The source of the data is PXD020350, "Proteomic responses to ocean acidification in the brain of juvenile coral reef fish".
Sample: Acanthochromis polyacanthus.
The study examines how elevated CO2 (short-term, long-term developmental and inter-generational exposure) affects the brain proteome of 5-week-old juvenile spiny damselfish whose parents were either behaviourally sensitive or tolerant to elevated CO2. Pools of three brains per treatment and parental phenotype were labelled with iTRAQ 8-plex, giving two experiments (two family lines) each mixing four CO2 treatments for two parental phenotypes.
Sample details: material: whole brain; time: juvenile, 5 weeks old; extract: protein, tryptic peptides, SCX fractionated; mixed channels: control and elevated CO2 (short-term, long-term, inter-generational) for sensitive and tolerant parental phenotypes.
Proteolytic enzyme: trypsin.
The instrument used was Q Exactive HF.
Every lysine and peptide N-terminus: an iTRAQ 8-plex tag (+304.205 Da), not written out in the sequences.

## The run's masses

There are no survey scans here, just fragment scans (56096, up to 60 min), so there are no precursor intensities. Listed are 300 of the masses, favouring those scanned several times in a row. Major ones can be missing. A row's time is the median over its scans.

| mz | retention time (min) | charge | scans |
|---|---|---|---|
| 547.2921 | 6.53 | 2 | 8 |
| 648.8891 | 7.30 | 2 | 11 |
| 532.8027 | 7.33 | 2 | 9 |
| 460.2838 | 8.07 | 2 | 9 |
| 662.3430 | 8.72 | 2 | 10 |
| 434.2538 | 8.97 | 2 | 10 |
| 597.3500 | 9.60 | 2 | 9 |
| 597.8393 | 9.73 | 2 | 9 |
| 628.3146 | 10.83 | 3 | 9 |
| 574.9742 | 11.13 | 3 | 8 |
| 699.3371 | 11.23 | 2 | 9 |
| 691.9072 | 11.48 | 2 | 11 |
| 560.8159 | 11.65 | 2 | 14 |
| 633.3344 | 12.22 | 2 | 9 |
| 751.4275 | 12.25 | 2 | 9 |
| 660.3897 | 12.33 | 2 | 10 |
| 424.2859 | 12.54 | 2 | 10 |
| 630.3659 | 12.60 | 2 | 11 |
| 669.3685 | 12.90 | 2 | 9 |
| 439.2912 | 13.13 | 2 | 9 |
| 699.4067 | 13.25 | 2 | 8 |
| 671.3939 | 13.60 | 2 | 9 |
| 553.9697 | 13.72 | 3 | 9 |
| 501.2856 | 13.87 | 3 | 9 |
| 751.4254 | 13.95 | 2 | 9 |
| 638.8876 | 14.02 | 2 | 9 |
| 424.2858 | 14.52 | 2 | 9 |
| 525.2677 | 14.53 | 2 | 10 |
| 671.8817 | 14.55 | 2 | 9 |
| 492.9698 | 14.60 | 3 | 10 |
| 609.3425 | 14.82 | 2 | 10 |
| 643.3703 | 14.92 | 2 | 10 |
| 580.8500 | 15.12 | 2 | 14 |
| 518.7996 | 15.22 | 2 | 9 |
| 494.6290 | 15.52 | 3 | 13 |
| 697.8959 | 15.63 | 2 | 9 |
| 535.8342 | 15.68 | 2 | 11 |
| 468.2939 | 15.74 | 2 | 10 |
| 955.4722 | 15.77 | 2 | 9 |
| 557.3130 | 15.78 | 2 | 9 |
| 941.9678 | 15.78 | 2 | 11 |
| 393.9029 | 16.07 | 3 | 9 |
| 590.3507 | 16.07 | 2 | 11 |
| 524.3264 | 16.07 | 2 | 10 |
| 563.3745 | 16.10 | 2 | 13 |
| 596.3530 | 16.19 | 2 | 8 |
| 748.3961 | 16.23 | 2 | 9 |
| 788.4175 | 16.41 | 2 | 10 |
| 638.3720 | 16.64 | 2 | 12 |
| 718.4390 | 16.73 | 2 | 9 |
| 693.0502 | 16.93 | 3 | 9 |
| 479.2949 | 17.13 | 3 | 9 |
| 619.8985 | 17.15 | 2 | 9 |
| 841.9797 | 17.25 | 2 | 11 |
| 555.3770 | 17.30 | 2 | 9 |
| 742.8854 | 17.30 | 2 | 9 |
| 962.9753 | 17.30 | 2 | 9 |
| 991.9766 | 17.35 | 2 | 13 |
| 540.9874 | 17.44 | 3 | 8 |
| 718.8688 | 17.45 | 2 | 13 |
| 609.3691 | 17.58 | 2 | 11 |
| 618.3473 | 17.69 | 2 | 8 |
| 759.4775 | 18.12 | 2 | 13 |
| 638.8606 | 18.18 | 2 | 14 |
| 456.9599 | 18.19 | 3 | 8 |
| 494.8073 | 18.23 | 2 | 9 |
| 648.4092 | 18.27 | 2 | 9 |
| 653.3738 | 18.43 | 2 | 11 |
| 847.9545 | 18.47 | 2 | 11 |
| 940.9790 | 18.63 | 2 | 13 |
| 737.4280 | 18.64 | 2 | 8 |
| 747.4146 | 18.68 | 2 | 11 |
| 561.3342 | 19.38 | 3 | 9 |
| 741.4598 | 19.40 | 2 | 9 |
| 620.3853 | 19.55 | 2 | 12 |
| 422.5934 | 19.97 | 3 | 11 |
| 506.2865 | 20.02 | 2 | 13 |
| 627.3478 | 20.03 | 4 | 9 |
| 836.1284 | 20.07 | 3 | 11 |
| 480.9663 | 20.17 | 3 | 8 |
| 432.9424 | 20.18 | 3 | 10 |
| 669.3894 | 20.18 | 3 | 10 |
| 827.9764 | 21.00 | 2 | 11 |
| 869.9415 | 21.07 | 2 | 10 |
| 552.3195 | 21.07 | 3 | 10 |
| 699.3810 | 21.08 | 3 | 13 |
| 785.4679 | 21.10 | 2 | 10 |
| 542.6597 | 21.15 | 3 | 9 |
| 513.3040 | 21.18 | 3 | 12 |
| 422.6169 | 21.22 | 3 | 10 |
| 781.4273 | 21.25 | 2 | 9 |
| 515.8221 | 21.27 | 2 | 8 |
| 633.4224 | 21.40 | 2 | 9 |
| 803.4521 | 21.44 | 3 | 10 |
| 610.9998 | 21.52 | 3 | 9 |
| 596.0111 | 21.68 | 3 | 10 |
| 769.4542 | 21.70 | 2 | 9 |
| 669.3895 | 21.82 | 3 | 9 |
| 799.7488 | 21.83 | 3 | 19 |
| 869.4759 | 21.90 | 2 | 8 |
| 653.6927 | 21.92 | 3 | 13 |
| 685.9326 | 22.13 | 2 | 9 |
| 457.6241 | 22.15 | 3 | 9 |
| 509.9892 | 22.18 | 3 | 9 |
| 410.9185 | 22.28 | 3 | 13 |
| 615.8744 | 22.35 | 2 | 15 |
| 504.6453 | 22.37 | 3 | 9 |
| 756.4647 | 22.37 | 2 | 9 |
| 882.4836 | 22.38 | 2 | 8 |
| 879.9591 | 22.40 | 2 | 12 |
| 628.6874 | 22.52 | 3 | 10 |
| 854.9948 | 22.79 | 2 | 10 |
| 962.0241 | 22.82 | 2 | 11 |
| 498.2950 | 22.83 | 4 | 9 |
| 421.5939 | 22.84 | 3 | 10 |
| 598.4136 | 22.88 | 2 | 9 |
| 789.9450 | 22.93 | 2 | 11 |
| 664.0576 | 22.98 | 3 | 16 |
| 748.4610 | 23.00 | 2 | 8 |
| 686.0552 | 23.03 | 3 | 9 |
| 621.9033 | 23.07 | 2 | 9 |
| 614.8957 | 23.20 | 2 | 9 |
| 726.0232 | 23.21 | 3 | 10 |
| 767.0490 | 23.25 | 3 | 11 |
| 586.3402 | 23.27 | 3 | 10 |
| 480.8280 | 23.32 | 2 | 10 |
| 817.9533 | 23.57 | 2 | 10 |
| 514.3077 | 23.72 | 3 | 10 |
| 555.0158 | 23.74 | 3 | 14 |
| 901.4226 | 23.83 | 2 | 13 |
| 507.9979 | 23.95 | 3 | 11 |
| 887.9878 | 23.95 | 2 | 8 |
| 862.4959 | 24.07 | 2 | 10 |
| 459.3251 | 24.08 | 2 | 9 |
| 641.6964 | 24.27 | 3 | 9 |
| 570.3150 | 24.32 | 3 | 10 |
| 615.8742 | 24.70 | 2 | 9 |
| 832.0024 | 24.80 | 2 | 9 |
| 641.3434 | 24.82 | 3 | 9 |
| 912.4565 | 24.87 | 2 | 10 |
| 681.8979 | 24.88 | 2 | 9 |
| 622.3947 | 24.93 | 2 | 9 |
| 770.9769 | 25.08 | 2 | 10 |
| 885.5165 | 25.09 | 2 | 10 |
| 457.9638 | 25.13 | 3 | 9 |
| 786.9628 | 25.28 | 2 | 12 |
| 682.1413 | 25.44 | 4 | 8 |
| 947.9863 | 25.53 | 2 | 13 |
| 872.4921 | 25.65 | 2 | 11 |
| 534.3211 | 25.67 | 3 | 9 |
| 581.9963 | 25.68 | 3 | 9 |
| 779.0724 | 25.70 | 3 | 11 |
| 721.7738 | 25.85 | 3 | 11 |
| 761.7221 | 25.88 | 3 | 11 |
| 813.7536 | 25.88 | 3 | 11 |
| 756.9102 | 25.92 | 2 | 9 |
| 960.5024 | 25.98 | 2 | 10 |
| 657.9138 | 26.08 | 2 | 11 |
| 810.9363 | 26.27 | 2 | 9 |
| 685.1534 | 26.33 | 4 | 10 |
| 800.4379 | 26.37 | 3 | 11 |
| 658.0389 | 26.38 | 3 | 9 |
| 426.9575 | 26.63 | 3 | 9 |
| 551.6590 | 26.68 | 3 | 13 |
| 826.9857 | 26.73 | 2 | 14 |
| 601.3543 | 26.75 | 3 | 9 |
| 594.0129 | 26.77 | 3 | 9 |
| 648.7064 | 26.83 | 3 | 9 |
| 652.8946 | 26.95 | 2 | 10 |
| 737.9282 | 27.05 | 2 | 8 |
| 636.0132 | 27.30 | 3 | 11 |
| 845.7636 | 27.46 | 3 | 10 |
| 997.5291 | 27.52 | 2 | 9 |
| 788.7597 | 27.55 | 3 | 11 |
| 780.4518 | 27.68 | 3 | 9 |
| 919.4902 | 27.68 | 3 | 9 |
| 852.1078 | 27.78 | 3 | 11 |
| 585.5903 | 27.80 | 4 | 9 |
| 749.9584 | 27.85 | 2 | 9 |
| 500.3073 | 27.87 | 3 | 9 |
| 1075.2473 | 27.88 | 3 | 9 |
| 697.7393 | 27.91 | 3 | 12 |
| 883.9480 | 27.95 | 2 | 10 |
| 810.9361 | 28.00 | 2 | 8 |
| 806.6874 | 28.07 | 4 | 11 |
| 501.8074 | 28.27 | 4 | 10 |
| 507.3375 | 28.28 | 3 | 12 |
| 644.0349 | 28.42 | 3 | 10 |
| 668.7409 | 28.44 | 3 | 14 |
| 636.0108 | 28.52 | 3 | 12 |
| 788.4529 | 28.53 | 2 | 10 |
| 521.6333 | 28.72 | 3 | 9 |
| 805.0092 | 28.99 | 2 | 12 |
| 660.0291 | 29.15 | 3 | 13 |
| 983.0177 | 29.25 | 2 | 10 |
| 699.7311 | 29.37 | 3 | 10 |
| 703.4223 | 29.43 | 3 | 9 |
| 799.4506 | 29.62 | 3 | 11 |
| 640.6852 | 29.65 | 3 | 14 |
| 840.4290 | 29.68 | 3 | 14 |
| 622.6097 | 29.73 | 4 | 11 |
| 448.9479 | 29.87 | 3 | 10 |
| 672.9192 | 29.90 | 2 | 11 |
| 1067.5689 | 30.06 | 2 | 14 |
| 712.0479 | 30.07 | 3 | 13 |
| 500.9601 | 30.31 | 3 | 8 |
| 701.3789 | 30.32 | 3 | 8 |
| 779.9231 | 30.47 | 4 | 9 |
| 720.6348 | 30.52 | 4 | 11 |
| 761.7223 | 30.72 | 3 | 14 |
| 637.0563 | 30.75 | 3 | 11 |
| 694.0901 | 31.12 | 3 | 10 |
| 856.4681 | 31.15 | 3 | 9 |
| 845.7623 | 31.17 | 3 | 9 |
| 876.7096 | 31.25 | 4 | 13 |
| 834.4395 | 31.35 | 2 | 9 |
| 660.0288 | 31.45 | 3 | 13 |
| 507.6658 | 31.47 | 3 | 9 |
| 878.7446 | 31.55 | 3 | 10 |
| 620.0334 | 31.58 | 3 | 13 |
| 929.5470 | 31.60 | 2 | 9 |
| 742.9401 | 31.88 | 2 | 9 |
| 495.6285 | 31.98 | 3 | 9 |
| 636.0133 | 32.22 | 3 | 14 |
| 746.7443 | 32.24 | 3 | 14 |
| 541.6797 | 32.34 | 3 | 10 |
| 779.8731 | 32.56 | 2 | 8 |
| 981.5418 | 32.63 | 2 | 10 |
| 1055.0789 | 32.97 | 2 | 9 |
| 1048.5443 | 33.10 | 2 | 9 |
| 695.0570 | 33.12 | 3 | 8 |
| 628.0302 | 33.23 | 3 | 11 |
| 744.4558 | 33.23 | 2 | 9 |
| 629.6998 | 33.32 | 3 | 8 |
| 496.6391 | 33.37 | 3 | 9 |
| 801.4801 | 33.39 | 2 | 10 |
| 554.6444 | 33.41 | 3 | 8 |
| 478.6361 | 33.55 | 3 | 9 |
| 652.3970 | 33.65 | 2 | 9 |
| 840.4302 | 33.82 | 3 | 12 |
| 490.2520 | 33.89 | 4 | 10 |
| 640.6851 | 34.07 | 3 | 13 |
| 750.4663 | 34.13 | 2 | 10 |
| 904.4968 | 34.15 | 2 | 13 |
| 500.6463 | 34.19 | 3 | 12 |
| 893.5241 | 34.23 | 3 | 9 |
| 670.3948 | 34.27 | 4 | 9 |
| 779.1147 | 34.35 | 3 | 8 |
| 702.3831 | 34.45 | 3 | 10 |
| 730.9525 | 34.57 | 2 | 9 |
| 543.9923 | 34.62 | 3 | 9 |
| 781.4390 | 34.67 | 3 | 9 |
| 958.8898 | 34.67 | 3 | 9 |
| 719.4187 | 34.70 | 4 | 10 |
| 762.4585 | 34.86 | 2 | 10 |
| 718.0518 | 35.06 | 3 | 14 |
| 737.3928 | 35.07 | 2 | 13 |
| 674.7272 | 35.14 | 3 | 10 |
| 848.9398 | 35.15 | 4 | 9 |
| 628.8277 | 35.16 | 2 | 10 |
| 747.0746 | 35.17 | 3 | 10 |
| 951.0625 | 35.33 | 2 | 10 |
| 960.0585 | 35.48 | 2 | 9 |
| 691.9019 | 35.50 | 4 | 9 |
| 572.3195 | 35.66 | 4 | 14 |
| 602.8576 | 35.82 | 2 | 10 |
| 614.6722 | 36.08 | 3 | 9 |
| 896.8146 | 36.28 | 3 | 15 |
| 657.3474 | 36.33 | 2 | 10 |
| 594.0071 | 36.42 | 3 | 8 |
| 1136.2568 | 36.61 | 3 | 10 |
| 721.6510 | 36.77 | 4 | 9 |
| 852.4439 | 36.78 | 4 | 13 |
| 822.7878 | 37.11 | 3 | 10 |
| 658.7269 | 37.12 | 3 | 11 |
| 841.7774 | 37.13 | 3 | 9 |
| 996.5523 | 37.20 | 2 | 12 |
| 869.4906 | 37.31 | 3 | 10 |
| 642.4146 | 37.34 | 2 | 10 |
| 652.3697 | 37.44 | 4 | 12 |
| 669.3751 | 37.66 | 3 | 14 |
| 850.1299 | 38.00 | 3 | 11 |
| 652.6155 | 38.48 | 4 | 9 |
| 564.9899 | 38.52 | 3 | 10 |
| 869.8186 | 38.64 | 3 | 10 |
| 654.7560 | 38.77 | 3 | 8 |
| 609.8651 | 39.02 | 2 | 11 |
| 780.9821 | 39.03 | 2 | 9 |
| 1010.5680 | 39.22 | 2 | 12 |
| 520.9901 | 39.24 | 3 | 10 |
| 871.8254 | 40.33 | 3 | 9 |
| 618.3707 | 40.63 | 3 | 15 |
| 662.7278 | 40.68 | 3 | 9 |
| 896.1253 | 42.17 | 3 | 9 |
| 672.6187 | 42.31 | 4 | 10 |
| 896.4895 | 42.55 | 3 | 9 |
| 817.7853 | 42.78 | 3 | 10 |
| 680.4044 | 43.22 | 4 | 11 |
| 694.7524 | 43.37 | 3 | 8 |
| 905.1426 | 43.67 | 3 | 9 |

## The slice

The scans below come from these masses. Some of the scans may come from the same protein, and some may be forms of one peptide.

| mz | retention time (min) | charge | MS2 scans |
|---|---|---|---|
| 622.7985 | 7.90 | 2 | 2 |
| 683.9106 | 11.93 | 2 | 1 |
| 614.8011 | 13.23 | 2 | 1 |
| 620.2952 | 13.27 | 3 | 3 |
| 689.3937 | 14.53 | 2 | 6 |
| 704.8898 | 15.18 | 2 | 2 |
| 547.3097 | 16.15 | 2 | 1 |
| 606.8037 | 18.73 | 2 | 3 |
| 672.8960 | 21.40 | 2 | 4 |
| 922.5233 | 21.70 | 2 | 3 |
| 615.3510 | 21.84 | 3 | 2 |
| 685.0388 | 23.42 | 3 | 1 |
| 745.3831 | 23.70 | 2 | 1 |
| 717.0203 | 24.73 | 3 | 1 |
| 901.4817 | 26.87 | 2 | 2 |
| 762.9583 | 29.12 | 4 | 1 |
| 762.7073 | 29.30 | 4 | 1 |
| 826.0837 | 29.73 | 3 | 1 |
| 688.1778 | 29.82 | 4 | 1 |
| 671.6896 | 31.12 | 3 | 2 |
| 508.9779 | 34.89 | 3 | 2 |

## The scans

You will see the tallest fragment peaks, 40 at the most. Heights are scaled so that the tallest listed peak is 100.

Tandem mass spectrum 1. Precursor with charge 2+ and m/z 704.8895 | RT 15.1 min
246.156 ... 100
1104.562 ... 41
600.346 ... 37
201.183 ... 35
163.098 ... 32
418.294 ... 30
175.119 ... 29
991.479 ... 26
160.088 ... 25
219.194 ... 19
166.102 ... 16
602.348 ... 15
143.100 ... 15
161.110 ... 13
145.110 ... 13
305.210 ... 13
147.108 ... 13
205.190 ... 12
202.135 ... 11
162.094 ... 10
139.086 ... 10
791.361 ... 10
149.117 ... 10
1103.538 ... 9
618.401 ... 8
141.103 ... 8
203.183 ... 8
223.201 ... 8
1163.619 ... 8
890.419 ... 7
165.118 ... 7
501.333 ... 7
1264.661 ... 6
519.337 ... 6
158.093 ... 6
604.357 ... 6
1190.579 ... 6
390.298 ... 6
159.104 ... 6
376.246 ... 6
Rank 1: LTVNAAASDSR - more likely than not
Ion assignments: 158.093 is y1-NH3, 175.119 is y1, 305.210 is intact tag, 390.298 is a1, 418.294 is b1, 501.333 is b2-H2O, 519.337 is b2, 618.401 is b3, 791.361 is y8, 890.419 is y9, 991.479 is y10

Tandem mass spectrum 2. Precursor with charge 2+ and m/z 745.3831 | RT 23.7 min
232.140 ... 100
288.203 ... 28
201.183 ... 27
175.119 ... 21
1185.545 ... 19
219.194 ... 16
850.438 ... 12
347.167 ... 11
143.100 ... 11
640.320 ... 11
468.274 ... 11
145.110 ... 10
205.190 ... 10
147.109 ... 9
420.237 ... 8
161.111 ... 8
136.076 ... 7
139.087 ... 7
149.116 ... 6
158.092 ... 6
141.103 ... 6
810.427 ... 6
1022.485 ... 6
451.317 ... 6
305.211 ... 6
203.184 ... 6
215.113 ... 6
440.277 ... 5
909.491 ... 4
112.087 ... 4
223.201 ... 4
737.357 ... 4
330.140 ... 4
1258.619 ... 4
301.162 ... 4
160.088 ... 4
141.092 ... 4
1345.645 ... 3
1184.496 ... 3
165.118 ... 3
Rank 1: YGDLGVYAN(deam)GR - almost certain
Ion assignments: 112.087 is immonium R-NH3, 136.076 is immonium Y, 158.092 is y1-NH3, 175.119 is y1, 215.113 is y2-NH3, 232.140 is y2, 305.211 is intact tag, 330.140 is y3-NH3, 347.167 is y3, 440.277 is a1, 468.274 is b1, 640.320 is b3, 737.357 is y7, 810.427 is b5, 850.438 is y8, 909.491 is b6, 1022.485 is y10, 1258.619 is b9

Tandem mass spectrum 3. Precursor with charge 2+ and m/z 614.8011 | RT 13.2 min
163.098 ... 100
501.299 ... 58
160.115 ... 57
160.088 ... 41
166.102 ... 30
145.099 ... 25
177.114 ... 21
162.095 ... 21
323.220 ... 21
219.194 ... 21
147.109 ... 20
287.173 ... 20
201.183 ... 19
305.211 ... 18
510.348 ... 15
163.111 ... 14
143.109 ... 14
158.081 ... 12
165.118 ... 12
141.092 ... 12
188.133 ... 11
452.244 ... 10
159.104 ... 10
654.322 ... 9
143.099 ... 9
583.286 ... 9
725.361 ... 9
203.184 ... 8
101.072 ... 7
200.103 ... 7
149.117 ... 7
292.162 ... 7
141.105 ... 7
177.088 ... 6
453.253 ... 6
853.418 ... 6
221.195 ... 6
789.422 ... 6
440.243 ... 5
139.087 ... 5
Rank 1: M(ox)MAAQAQSA - highly likely
Ion assignments: 101.072 is immonium Q, 177.088 is y2, 305.211 is intact tag, 452.244 is b1, 583.286 is b2, 654.322 is b3, 725.361 is b4, 789.422 is b5-CH4SO, 853.418 is b5

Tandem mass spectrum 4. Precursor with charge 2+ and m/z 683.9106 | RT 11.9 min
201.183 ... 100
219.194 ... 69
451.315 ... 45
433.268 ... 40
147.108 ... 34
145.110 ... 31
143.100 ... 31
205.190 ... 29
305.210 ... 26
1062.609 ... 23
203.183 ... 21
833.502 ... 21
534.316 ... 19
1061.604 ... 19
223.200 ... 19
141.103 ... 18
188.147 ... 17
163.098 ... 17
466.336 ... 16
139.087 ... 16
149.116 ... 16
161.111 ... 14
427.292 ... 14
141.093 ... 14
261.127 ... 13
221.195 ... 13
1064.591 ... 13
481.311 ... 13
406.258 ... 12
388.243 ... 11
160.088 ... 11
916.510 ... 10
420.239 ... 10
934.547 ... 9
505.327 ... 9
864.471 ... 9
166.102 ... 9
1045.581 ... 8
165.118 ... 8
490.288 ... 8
Rank 1: QTPAVDK - highly likely
Ion assignments: 305.210 is intact tag, 433.268 is b1, 451.315 is y1, 534.316 is b2, 833.502 is y5, 916.510 is b6, 934.547 is y6

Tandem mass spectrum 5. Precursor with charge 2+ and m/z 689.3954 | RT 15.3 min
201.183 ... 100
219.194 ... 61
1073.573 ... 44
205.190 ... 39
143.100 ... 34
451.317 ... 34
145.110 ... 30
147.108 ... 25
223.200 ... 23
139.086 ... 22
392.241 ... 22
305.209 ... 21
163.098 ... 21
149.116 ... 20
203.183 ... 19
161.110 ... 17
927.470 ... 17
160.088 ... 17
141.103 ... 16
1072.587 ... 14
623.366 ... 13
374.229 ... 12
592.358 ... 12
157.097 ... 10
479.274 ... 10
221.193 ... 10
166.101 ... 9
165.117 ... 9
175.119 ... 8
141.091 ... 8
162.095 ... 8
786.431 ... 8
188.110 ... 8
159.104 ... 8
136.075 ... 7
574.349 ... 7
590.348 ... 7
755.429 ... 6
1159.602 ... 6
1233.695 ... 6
Rank 1: SSLYGDK - almost certain
Ion assignments: 136.075 is immonium Y, 305.209 is intact tag, 392.241 is b1, 451.317 is y1, 479.274 is b2, 574.349 is b3-H2O, 592.358 is b3, 623.366 is y3, 755.429 is b4, 786.431 is y4, 927.470 is b6

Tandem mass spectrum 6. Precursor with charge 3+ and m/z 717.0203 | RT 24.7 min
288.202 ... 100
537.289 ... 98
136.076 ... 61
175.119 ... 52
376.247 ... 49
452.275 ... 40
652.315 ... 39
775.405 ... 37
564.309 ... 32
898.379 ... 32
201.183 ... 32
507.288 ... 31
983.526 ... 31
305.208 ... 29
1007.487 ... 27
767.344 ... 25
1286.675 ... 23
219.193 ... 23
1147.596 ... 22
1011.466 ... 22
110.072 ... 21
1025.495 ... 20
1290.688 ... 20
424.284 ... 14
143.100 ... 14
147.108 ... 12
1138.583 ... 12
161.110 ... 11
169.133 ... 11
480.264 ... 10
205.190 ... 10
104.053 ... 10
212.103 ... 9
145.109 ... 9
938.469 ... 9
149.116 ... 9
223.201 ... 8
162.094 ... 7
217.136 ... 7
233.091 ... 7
Rank 1: unknown

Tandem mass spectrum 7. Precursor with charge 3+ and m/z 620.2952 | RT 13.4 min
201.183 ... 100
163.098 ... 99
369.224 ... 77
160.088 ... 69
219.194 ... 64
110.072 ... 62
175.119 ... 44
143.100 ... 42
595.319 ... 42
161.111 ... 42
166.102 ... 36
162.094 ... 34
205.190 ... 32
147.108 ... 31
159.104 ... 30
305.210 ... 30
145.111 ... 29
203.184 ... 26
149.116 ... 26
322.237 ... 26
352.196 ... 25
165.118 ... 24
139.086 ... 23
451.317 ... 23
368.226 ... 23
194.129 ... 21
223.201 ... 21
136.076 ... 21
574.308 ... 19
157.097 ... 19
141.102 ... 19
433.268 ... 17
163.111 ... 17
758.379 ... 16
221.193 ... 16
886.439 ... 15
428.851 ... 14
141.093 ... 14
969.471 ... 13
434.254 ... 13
Rank 1: PGDHDM(ox)GAYPEPPR - highly likely
Ion assignments: 110.072 is immonium H, 136.076 is immonium Y, 175.119 is y1, 305.210 is intact tag, 352.196 is y3-NH3, 369.224 is y3, 574.308 is b3, 595.319 is y5, 758.379 is y6, 886.439 is y8, 969.471 is y9-CH4SO

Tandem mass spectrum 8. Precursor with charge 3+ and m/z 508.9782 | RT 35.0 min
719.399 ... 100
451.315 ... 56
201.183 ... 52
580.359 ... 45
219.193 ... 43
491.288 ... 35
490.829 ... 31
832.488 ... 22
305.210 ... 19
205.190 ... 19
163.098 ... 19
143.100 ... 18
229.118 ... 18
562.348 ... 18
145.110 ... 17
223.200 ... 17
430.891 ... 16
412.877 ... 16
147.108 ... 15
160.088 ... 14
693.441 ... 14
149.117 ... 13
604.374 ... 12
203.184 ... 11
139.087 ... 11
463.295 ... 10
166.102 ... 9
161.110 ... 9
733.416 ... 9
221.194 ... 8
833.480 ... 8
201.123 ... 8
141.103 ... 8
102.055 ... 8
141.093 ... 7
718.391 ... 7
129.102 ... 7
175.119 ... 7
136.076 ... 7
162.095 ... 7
Rank 1: WLDIIEK - almost certain
Ion assignments: 102.055 is immonium E, 201.123 is internal-LD-CO, 229.118 is internal-LD, 305.210 is intact tag, 451.315 is y1, 463.295 is a1, 491.288 is b1, 562.348 is y2-H2O, 580.359 is y2, 604.374 is b2, 693.441 is y3, 719.399 is b3, 832.488 is b4

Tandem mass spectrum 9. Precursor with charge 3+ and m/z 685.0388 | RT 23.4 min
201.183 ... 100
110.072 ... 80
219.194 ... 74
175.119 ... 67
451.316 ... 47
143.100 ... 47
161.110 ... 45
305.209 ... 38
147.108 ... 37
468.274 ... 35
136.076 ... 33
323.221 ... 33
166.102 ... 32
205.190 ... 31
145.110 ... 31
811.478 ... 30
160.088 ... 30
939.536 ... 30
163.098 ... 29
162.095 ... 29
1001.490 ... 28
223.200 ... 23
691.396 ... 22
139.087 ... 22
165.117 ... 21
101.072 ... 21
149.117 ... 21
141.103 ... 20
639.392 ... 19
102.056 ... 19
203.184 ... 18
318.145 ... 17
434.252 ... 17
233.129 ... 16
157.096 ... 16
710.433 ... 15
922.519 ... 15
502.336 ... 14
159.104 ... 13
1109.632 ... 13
Rank 1: YSEPYGIQTAHTLIR - almost certain
Ion assignments: 101.072 is immonium Q, 102.056 is immonium E, 110.072 is immonium H, 136.076 is immonium Y, 175.119 is y1, 318.145 is internal-PYG, 468.274 is b1, 502.336 is y4, 639.392 is y5, 710.433 is y6, 811.478 is y7, 922.519 is y8-NH3, 939.536 is y8, 1001.490 is b6, 1109.632 is y10

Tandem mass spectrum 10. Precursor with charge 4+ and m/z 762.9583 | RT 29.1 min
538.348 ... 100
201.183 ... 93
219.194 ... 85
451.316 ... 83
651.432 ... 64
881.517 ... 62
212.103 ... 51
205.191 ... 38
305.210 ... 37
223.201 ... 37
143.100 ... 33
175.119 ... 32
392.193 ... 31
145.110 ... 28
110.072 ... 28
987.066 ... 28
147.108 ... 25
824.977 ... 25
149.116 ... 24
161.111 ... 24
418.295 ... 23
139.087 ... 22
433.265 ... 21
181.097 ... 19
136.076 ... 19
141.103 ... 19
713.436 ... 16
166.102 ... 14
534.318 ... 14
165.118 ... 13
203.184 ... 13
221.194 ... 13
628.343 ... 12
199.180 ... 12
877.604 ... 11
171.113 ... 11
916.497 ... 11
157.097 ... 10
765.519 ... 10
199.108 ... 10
Rank 1: QTPAVDKQTALPNPTLILSK selected as M+1 - highly likely; else QTPAVDKQTALPN(deam)PTLILSK - less likely
Ion assignments for the first candidate: 305.210 is intact tag, 433.265 is b1, 451.316 is y1, 534.318 is b2, 538.348 is y2, 651.432 is y3, 824.977 is b10(2+), 877.604 is y5, 881.517 is b11(2+), 916.497 is b6, 987.066 is b13(2+)

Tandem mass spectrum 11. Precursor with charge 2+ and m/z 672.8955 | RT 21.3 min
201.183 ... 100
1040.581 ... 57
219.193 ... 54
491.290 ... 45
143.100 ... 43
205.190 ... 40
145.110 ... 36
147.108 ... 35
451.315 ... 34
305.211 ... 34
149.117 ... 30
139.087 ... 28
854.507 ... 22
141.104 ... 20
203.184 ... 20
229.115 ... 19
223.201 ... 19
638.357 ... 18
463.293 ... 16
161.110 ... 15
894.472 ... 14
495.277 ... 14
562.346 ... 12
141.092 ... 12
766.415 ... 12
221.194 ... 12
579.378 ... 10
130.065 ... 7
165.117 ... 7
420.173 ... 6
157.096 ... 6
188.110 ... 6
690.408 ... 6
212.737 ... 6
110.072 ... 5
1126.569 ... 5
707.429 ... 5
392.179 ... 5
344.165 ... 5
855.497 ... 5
Rank 1: no confident match

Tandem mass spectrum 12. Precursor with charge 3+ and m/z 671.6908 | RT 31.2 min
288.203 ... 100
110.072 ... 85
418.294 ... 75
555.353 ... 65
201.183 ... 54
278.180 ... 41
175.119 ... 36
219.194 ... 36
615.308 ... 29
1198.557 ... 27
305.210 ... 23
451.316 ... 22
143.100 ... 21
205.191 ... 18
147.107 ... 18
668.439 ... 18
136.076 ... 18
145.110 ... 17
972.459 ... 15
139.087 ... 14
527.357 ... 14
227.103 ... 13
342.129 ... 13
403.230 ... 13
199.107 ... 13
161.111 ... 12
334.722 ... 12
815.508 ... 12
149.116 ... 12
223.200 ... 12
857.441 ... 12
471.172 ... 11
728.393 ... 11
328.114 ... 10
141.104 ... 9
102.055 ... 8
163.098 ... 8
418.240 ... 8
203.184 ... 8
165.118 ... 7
Rank 1: LHIFPEDELPDDIR - almost certain
Ion assignments: 102.055 is immonium E, 110.072 is immonium H, 175.119 is y1, 199.107 is internal-PE-CO, 227.103 is internal-PE, 278.180 is b2(2+), 288.203 is y2, 305.210 is intact tag, 328.114 is internal-PDD, 334.722 is b3(2+), 342.129 is internal-PED, 403.230 is y3, 418.294 is b1, 471.172 is internal-PEDE, 527.357 is a2, 555.353 is b2, 615.308 is y5, 668.439 is b3, 728.393 is y6, 815.508 is b4, 857.441 is y7, 972.459 is y8, 1198.557 is y10

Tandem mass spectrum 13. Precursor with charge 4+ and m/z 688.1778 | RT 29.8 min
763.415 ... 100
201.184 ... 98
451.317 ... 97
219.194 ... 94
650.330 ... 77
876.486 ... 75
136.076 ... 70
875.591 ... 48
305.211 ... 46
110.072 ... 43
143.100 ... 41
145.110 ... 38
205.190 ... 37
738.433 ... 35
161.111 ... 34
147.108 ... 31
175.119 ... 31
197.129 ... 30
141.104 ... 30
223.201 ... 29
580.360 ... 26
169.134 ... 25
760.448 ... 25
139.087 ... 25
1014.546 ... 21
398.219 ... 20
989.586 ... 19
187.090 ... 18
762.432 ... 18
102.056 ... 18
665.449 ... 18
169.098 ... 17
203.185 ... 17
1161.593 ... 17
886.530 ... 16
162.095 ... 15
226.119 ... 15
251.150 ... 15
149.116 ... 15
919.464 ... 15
Rank 1: SEEILIPAGEVKPITLK - highly likely
Ion assignments: 102.056 is immonium E, 226.119 is internal-PAG, 305.211 is intact tag, 451.317 is y1, 650.330 is b3, 665.449 is y3, 763.415 is b4, 875.591 is y5, 876.486 is b5, 886.530 is internal-PAGEVK, 989.586 is b6

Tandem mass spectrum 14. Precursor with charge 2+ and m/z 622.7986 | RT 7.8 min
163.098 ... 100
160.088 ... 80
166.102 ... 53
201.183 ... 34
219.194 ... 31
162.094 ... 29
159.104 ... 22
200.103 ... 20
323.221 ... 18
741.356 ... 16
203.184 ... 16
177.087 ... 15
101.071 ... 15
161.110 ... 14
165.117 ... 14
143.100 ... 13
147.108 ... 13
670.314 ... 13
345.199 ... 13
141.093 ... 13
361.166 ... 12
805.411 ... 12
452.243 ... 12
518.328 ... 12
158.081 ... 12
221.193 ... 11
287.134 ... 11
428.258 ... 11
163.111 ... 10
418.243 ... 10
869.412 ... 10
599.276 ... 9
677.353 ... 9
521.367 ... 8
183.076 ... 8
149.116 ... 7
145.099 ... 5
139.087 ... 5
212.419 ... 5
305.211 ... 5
Relative to scan 3, the neutral mass is about 15.99 Da heavier. Recurring here: scan 3's b1 and y2. Shifted by that mass: scan 3's b2 to 599.276, b3 to 670.314, b4 to 741.356, b5 to 869.412.
Rank 1: M(ox)M(ox)AAQAQSA - highly likely
Ion assignments: 101.071 is immonium Q, 177.087 is y2, 287.134 is y3-H2O, 305.211 is intact tag, 452.243 is b1, 599.276 is b2, 670.314 is b3, 677.353 is b4-CH4SO, 741.356 is b4, 805.411 is b5-CH4SO, 869.412 is b5

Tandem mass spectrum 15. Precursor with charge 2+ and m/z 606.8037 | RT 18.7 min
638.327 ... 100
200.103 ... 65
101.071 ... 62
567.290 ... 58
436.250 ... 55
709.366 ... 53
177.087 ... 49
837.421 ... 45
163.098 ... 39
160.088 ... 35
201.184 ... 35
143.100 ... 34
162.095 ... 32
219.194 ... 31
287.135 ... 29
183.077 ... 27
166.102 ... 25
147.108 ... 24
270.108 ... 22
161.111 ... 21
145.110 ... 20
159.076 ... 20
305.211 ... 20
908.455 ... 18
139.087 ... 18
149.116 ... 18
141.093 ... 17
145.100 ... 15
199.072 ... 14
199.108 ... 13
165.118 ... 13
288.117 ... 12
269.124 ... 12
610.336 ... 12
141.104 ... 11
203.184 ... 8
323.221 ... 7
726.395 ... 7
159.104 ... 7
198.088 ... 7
Relative to scan 3, the neutral mass is about 15.99 Da lighter. The peaks in common include that scan's y2. Moved by the same mass: that scan's b1 to 436.250, b2 to 567.290, b3 to 638.327, b4 to 709.366, b5 to 837.421.
Rank 1: MMAAQAQSA - almost certain
Ion assignments: 101.071 is immonium Q, 159.076 is y2-H2O, 177.087 is y2, 200.103 is internal-AQ, 287.135 is y3-H2O, 288.117 is y3-NH3, 305.211 is intact tag, 436.250 is b1, 567.290 is b2, 610.336 is a3, 638.327 is b3, 709.366 is b4, 837.421 is b5, 908.455 is b6

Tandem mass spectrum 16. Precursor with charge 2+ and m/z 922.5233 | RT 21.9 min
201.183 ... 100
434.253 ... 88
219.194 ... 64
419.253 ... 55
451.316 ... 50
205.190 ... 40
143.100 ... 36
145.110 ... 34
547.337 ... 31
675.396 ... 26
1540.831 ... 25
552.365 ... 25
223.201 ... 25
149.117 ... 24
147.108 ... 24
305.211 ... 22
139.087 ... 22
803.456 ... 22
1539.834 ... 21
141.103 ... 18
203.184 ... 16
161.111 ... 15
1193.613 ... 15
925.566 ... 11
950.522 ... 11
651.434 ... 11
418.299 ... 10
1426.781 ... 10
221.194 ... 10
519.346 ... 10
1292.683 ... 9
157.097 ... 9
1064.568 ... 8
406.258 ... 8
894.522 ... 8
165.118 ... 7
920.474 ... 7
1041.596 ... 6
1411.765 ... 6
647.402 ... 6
Rank 1: EIQQFNEVTK - almost certain
Ion assignments: 305.211 is intact tag, 406.258 is a1, 434.253 is b1, 451.316 is y1, 519.346 is a2, 547.337 is b2, 552.365 is y2, 647.402 is a3, 651.434 is y3, 675.396 is b3, 803.456 is b4, 894.522 is y5, 950.522 is b5, 1041.596 is y6, 1064.568 is b6, 1193.613 is b7, 1292.683 is b8

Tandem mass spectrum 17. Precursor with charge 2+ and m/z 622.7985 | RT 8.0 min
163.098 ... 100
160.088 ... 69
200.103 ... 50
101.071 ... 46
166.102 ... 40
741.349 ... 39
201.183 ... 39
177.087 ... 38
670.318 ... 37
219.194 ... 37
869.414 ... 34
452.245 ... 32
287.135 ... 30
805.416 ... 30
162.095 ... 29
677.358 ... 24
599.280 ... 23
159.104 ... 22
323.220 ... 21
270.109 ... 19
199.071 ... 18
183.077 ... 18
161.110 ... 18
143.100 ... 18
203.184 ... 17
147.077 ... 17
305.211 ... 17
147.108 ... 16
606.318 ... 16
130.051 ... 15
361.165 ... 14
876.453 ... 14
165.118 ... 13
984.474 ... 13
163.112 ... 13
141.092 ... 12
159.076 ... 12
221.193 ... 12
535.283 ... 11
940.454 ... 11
The same precursor as scan 14 and at about the same time. Shared peaks include that scan's b1, b2, b3, b4, b5 and y2.
Rank 1: M(ox)M(ox)AAQAQSA - almost certain
Ion assignments: 101.071 is immonium Q, 159.076 is y2-H2O, 177.087 is y2, 287.135 is y3-H2O, 305.211 is intact tag, 452.245 is b1, 535.283 is b2-CH4SO, 599.280 is b2, 606.318 is b3-CH4SO, 670.318 is b3, 677.358 is b4-CH4SO, 741.349 is b4, 805.416 is b5-CH4SO, 869.414 is b5, 876.453 is b6-CH4SO, 940.454 is b6

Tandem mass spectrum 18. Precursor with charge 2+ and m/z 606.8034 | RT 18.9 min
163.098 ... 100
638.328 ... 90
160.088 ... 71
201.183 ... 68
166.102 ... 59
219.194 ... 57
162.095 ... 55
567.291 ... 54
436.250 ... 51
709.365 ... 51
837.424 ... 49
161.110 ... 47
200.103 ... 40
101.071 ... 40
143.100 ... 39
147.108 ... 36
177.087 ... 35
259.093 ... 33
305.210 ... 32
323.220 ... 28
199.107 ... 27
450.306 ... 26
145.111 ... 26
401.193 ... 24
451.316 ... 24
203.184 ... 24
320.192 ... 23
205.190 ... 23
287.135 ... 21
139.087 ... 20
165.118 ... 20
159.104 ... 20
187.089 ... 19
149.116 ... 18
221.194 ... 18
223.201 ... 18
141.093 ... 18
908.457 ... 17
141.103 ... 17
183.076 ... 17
The same precursor as scan 15 and at about the same time. Shared peaks include that scan's b1, b2, b3, b4, b5, b6 and y2.
Rank 1: MMAAQAQSA - almost certain
Ion assignments: 101.071 is immonium Q, 177.087 is y2, 287.135 is y3-H2O, 305.210 is intact tag, 436.250 is b1, 567.291 is b2, 638.328 is b3, 709.365 is b4, 837.424 is b5, 908.457 is b6

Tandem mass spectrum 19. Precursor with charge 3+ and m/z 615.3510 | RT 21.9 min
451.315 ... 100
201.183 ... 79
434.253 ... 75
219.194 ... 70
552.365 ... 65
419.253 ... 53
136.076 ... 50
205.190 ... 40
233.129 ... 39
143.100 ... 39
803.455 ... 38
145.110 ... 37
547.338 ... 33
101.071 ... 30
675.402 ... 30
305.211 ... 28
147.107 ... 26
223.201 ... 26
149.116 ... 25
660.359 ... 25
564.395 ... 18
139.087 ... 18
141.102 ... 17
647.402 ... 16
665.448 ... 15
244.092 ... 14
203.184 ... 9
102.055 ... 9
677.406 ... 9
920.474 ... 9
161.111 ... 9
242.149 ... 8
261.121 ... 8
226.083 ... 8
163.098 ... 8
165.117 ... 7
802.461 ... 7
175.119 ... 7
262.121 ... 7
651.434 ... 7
Same neutral mass as scan 16, in a different charge state and at about the same time. The peaks in common include that scan's b1, b2, b3, b4, y1, y2 and y3.
Rank 1: EIQQFNEVTK - almost certain
Ion assignments: 101.071 is immonium Q, 102.055 is immonium E, 305.211 is intact tag, 434.253 is b1, 451.315 is y1, 547.338 is b2, 552.365 is y2, 647.402 is a3, 651.434 is y3, 675.402 is b3, 803.455 is b4

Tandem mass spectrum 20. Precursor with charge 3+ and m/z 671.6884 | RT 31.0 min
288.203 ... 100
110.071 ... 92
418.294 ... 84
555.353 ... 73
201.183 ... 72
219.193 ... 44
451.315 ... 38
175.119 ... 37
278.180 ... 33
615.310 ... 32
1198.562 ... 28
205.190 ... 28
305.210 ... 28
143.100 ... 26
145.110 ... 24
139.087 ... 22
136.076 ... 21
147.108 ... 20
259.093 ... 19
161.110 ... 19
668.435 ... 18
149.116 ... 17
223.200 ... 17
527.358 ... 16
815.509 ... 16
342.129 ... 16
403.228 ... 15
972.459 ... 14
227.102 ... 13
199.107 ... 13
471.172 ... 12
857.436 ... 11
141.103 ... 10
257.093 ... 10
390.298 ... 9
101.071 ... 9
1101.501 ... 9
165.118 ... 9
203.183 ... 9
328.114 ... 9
Same precursor as scan 12 and at about the same time. Recurring here: that scan's b4, y1, y2, y3, y5, y7, y8 and y10.
Rank 1: LHIFPEDELPDDIR - almost certain
Ion assignments: 110.071 is immonium H, 175.119 is y1, 199.107 is internal-PE-CO, 227.102 is internal-PE, 278.180 is b2(2+), 288.203 is y2, 305.210 is intact tag, 328.114 is internal-PDD, 342.129 is internal-PED, 390.298 is a1, 403.228 is y3, 418.294 is b1, 471.172 is internal-PEDE, 527.358 is a2, 555.353 is b2, 615.310 is y5, 668.435 is b3, 815.509 is b4, 857.436 is y7, 972.459 is y8, 1101.501 is y9, 1198.562 is y10

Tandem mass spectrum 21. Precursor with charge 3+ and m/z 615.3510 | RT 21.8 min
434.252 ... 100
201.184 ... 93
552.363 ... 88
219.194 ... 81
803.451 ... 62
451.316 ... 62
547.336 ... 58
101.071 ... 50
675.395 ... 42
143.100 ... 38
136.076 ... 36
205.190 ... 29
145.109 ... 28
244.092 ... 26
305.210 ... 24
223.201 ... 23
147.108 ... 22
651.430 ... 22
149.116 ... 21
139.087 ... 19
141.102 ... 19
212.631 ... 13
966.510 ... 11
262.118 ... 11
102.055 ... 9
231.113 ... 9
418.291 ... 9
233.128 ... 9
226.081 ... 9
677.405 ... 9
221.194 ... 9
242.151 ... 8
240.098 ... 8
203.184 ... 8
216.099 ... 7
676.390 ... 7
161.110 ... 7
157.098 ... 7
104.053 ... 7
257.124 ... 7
Same precursor as scan 19 and at about the same time. The peaks in common include scan 19's b1, b2, b3, b4, y1, y2 and y3.
Rank 1: EIQQFNEVTK - almost certain
Ion assignments: 101.071 is immonium Q, 102.055 is immonium E, 305.210 is intact tag, 434.252 is b1, 451.316 is y1, 547.336 is b2, 552.363 is y2, 651.430 is y3, 675.395 is b3, 803.451 is b4

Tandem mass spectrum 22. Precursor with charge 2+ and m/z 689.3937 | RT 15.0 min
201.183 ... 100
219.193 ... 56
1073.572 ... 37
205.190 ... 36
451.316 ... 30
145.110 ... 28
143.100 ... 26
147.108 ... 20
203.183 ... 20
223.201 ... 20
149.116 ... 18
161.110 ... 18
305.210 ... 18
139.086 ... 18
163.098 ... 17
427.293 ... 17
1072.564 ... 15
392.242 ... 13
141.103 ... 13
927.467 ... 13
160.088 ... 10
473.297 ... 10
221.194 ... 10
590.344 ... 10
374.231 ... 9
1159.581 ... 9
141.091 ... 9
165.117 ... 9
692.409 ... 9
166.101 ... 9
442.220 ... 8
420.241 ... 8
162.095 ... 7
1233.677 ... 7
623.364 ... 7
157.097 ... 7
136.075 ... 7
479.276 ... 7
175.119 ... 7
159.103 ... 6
The same precursor as scan 5 and at about the same time. Shared peaks include that scan's b1, b2, b6, y1 and y3.
Rank 1: SSLYGDK - highly likely
Ion assignments: 136.075 is immonium Y, 305.210 is intact tag, 392.242 is b1, 451.316 is y1, 479.276 is b2, 623.364 is y3, 927.467 is b6

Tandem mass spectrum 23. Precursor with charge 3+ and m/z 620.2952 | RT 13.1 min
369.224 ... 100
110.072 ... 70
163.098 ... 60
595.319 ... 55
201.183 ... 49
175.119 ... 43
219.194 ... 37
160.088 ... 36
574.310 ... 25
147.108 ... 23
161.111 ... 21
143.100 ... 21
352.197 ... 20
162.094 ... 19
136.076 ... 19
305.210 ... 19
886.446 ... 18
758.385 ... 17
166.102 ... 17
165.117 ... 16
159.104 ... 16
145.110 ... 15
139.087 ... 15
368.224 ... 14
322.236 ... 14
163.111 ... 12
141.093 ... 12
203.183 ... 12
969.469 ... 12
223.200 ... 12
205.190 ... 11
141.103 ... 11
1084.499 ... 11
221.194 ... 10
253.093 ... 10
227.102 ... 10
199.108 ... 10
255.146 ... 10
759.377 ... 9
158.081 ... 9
The same precursor as scan 7 and at about the same time. The peaks in common include scan 7's b3, y1, y3, y5, y6 and y8.
Rank 1: PGDHDM(ox)GAYPEPPR - highly likely
Ion assignments: 110.072 is immonium H, 136.076 is immonium Y, 175.119 is y1, 199.108 is internal-PE-CO, 227.102 is internal-PE, 253.093 is internal-DH, 255.146 is y2-NH3, 305.210 is intact tag, 352.197 is y3-NH3, 369.224 is y3, 574.310 is b3, 595.319 is y5, 758.385 is y6, 886.446 is y8, 1084.499 is y10-CH4SO

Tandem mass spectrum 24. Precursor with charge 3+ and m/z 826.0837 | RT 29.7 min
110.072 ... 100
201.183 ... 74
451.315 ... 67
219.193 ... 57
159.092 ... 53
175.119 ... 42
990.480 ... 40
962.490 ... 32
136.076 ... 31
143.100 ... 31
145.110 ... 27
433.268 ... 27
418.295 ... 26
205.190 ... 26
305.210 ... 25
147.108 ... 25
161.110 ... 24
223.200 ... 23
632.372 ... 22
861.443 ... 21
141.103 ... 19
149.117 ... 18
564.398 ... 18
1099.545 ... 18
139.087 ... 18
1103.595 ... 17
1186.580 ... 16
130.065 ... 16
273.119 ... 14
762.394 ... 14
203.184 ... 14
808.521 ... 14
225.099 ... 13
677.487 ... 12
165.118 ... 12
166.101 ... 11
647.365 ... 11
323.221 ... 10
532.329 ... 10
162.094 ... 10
Rank 1: no peptide assigned

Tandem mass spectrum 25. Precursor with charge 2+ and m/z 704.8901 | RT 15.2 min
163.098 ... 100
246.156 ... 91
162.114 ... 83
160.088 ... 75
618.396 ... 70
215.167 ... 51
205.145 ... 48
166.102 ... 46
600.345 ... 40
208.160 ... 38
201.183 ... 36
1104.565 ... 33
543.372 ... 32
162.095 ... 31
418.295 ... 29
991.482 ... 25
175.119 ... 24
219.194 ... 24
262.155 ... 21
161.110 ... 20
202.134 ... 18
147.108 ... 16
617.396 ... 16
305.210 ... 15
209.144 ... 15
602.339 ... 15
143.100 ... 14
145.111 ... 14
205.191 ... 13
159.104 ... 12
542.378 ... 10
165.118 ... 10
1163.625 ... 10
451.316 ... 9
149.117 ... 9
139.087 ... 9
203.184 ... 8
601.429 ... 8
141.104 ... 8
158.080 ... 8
Rank 1: LTVNAAASDSR - about even
Ion assignments: 175.119 is y1, 262.155 is y2, 305.210 is intact tag, 418.295 is b1, 991.482 is y10

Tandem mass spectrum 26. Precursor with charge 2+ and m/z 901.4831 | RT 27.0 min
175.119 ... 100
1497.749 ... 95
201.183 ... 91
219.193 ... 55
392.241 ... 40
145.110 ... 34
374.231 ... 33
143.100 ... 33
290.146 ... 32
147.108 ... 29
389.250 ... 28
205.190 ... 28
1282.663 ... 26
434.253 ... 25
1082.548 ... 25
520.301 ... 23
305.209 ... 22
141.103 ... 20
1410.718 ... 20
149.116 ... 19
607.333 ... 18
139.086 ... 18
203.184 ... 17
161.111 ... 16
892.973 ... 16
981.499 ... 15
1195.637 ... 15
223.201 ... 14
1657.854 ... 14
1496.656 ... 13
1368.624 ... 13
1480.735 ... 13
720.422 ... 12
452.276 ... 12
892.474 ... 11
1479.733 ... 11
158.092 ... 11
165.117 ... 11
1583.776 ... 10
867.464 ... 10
Rank 1: no peptide assigned

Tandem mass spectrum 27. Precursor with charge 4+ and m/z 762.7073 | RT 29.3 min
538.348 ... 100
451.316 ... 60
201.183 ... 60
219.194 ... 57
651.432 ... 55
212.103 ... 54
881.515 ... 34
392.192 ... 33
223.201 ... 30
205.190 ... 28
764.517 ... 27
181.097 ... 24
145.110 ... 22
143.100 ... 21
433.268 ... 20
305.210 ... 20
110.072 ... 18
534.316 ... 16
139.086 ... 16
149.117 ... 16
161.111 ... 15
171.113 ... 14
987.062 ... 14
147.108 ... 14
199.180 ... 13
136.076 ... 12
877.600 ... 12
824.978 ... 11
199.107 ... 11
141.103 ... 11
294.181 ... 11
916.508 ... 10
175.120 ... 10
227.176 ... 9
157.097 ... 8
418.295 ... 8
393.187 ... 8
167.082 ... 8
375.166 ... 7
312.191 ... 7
Relative to scan 4, this peptide measures about 1680.99 Da heavier. Recurring here: that scan's b1, b2, b6 and y1.
Rank 1: QTPAVDKQTALPNPTLILSK - almost certain
Ion assignments: 294.181 is internal-PTL-H2O, 305.210 is intact tag, 312.191 is internal-PTL, 433.268 is b1, 451.316 is y1, 534.316 is b2, 538.348 is y2, 651.432 is y3, 764.517 is y4, 824.978 is b10(2+), 877.600 is y5, 881.515 is b11(2+), 916.508 is b6, 987.062 is b13(2+)

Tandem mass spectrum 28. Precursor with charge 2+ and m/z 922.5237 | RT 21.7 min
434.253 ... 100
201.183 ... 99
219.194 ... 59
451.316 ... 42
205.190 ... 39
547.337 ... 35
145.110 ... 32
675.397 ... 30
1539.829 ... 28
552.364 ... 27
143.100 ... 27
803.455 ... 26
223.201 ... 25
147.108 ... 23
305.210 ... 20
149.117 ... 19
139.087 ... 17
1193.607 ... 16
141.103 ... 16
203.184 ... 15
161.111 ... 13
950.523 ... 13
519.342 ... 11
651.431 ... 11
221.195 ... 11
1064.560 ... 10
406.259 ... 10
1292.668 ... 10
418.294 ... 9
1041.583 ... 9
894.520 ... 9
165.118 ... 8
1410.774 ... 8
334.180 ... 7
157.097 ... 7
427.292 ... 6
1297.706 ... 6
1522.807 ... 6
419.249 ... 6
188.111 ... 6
Same precursor as scan 16 and at about the same time. Shared peaks include scan 16's b6, b7, b8, y1, y2, y3, y5 and y6.
Rank 1: EIQQFNEVTK - almost certain
Ion assignments: 305.210 is intact tag, 406.259 is a1, 434.253 is b1, 451.316 is y1, 519.342 is a2, 547.337 is b2, 552.364 is y2, 651.431 is y3, 675.397 is b3, 803.455 is b4, 894.520 is y5, 950.523 is b5, 1041.583 is y6, 1064.560 is b6, 1193.607 is b7, 1292.668 is b8, 1297.706 is y8, 1410.774 is y9

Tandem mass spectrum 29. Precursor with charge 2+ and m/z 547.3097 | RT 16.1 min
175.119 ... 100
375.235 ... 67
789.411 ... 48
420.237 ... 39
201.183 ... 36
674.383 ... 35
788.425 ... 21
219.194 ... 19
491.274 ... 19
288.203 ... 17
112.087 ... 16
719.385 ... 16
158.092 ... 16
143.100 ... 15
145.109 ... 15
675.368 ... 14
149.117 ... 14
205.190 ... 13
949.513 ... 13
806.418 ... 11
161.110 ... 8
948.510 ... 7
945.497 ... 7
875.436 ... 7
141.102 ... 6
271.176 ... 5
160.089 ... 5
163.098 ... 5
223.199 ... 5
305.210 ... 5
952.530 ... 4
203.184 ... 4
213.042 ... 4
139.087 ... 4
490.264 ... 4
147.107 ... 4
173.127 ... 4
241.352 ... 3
Rank 1: DAIDSIR - almost certain
Ion assignments: 112.087 is immonium R-NH3, 158.092 is y1-NH3, 175.119 is y1, 271.176 is y2-NH3, 288.203 is y2, 305.210 is intact tag, 375.235 is y3, 420.237 is b1, 490.264 is y4, 491.274 is b2, 674.383 is y6, 719.385 is b4, 806.418 is b5

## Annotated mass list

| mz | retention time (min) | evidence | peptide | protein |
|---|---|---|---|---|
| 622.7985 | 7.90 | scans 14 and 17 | M(ox)M(ox)AAQAQSA | NADH dehydrogenase [ubiquinone] 1 beta subcomplex subunit 10 (A0A3Q1FQX8) |
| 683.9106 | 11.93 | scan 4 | QTPAVDK | NADH dehydrogenase [ubiquinone] 1 beta subcomplex subunit 10 (A0A3Q1FQX8) |
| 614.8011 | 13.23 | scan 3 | M(ox)MAAQAQSA | NADH dehydrogenase [ubiquinone] 1 beta subcomplex subunit 10 (A0A3Q1FQX8) |
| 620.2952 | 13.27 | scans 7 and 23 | PGDHDM(ox)GAYPEPPR | NADH dehydrogenase [ubiquinone] 1 beta subcomplex subunit 10 (A0A3Q1FQX8) |
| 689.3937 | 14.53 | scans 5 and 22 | SSLYGDK | TBC1 domain family, member 10b (A0A3Q1FDH2) |
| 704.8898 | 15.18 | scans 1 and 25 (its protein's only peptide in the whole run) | LTVNAAASDSR (uncertain) | Complement C3-like (A0A3Q1ECK0), if the peptide is right (rests on one peptide) |
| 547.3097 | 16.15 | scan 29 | DAIDSIR | NADH dehydrogenase [ubiquinone] 1 beta subcomplex subunit 10 (A0A3Q1FQX8) |
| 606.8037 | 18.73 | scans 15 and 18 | MMAAQAQSA | NADH dehydrogenase [ubiquinone] 1 beta subcomplex subunit 10 (A0A3Q1FQX8) |
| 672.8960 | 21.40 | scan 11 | unknown | - |
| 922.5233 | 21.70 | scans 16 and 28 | EIQQFNEVTK | NADH dehydrogenase [ubiquinone] 1 beta subcomplex subunit 10 (A0A3Q1FQX8) |
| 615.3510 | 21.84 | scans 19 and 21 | EIQQFNEVTK | NADH dehydrogenase [ubiquinone] 1 beta subcomplex subunit 10 (A0A3Q1FQX8) |
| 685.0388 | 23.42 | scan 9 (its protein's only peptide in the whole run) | YSEPYGIQTAHTLIR | Alpha-aminoadipic semialdehyde synthase, mitochondrial (A0A3Q1FQV4) (rests on one peptide) |
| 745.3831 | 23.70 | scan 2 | YGDLGVYAN(deam)GR | NADH dehydrogenase [ubiquinone] 1 beta subcomplex subunit 10 (A0A3Q1FQX8) |
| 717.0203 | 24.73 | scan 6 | unknown | - |
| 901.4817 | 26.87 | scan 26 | unknown | - |
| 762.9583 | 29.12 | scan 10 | QTPAVDKQTALPNPTLILSK selected as M+1 | NADH dehydrogenase [ubiquinone] 1 beta subcomplex subunit 10 (A0A3Q1FQX8) |
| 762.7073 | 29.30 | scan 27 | QTPAVDKQTALPNPTLILSK | NADH dehydrogenase [ubiquinone] 1 beta subcomplex subunit 10 (A0A3Q1FQX8) |
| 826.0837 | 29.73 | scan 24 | unknown | - |
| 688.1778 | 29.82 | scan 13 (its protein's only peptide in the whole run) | SEEILIPAGEVKPITLK | Plexin-A2 (A0A3Q1EZN2) (rests on one peptide) |
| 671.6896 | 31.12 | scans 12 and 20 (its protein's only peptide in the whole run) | LHIFPEDELPDDIR | Large ribosomal subunit protein uL13m (A0A3Q1EI12) (rests on one peptide) |
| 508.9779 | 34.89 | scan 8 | WLDIIEK | TBC1 domain family, member 10b (A0A3Q1FDH2) |

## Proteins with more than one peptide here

- Scans 2, 3, 4, 7, 10, 14, 15, 16, 17, 18, 19, 21, 23, 27, 28 and 29: 7 peptides of NADH dehydrogenase [ubiquinone] 1 beta subcomplex subunit 10 (A0A3Q1FQX8). These scans cover residues 2-35, 50-56, 128-137, 143-153 and 163-171 of its 171 residues.
- Scans 5, 8 and 22: 2 peptides of TBC1 domain family, member 10b (A0A3Q1FDH2). These scans cover residues 44-50 and 413-419 of its 922 residues.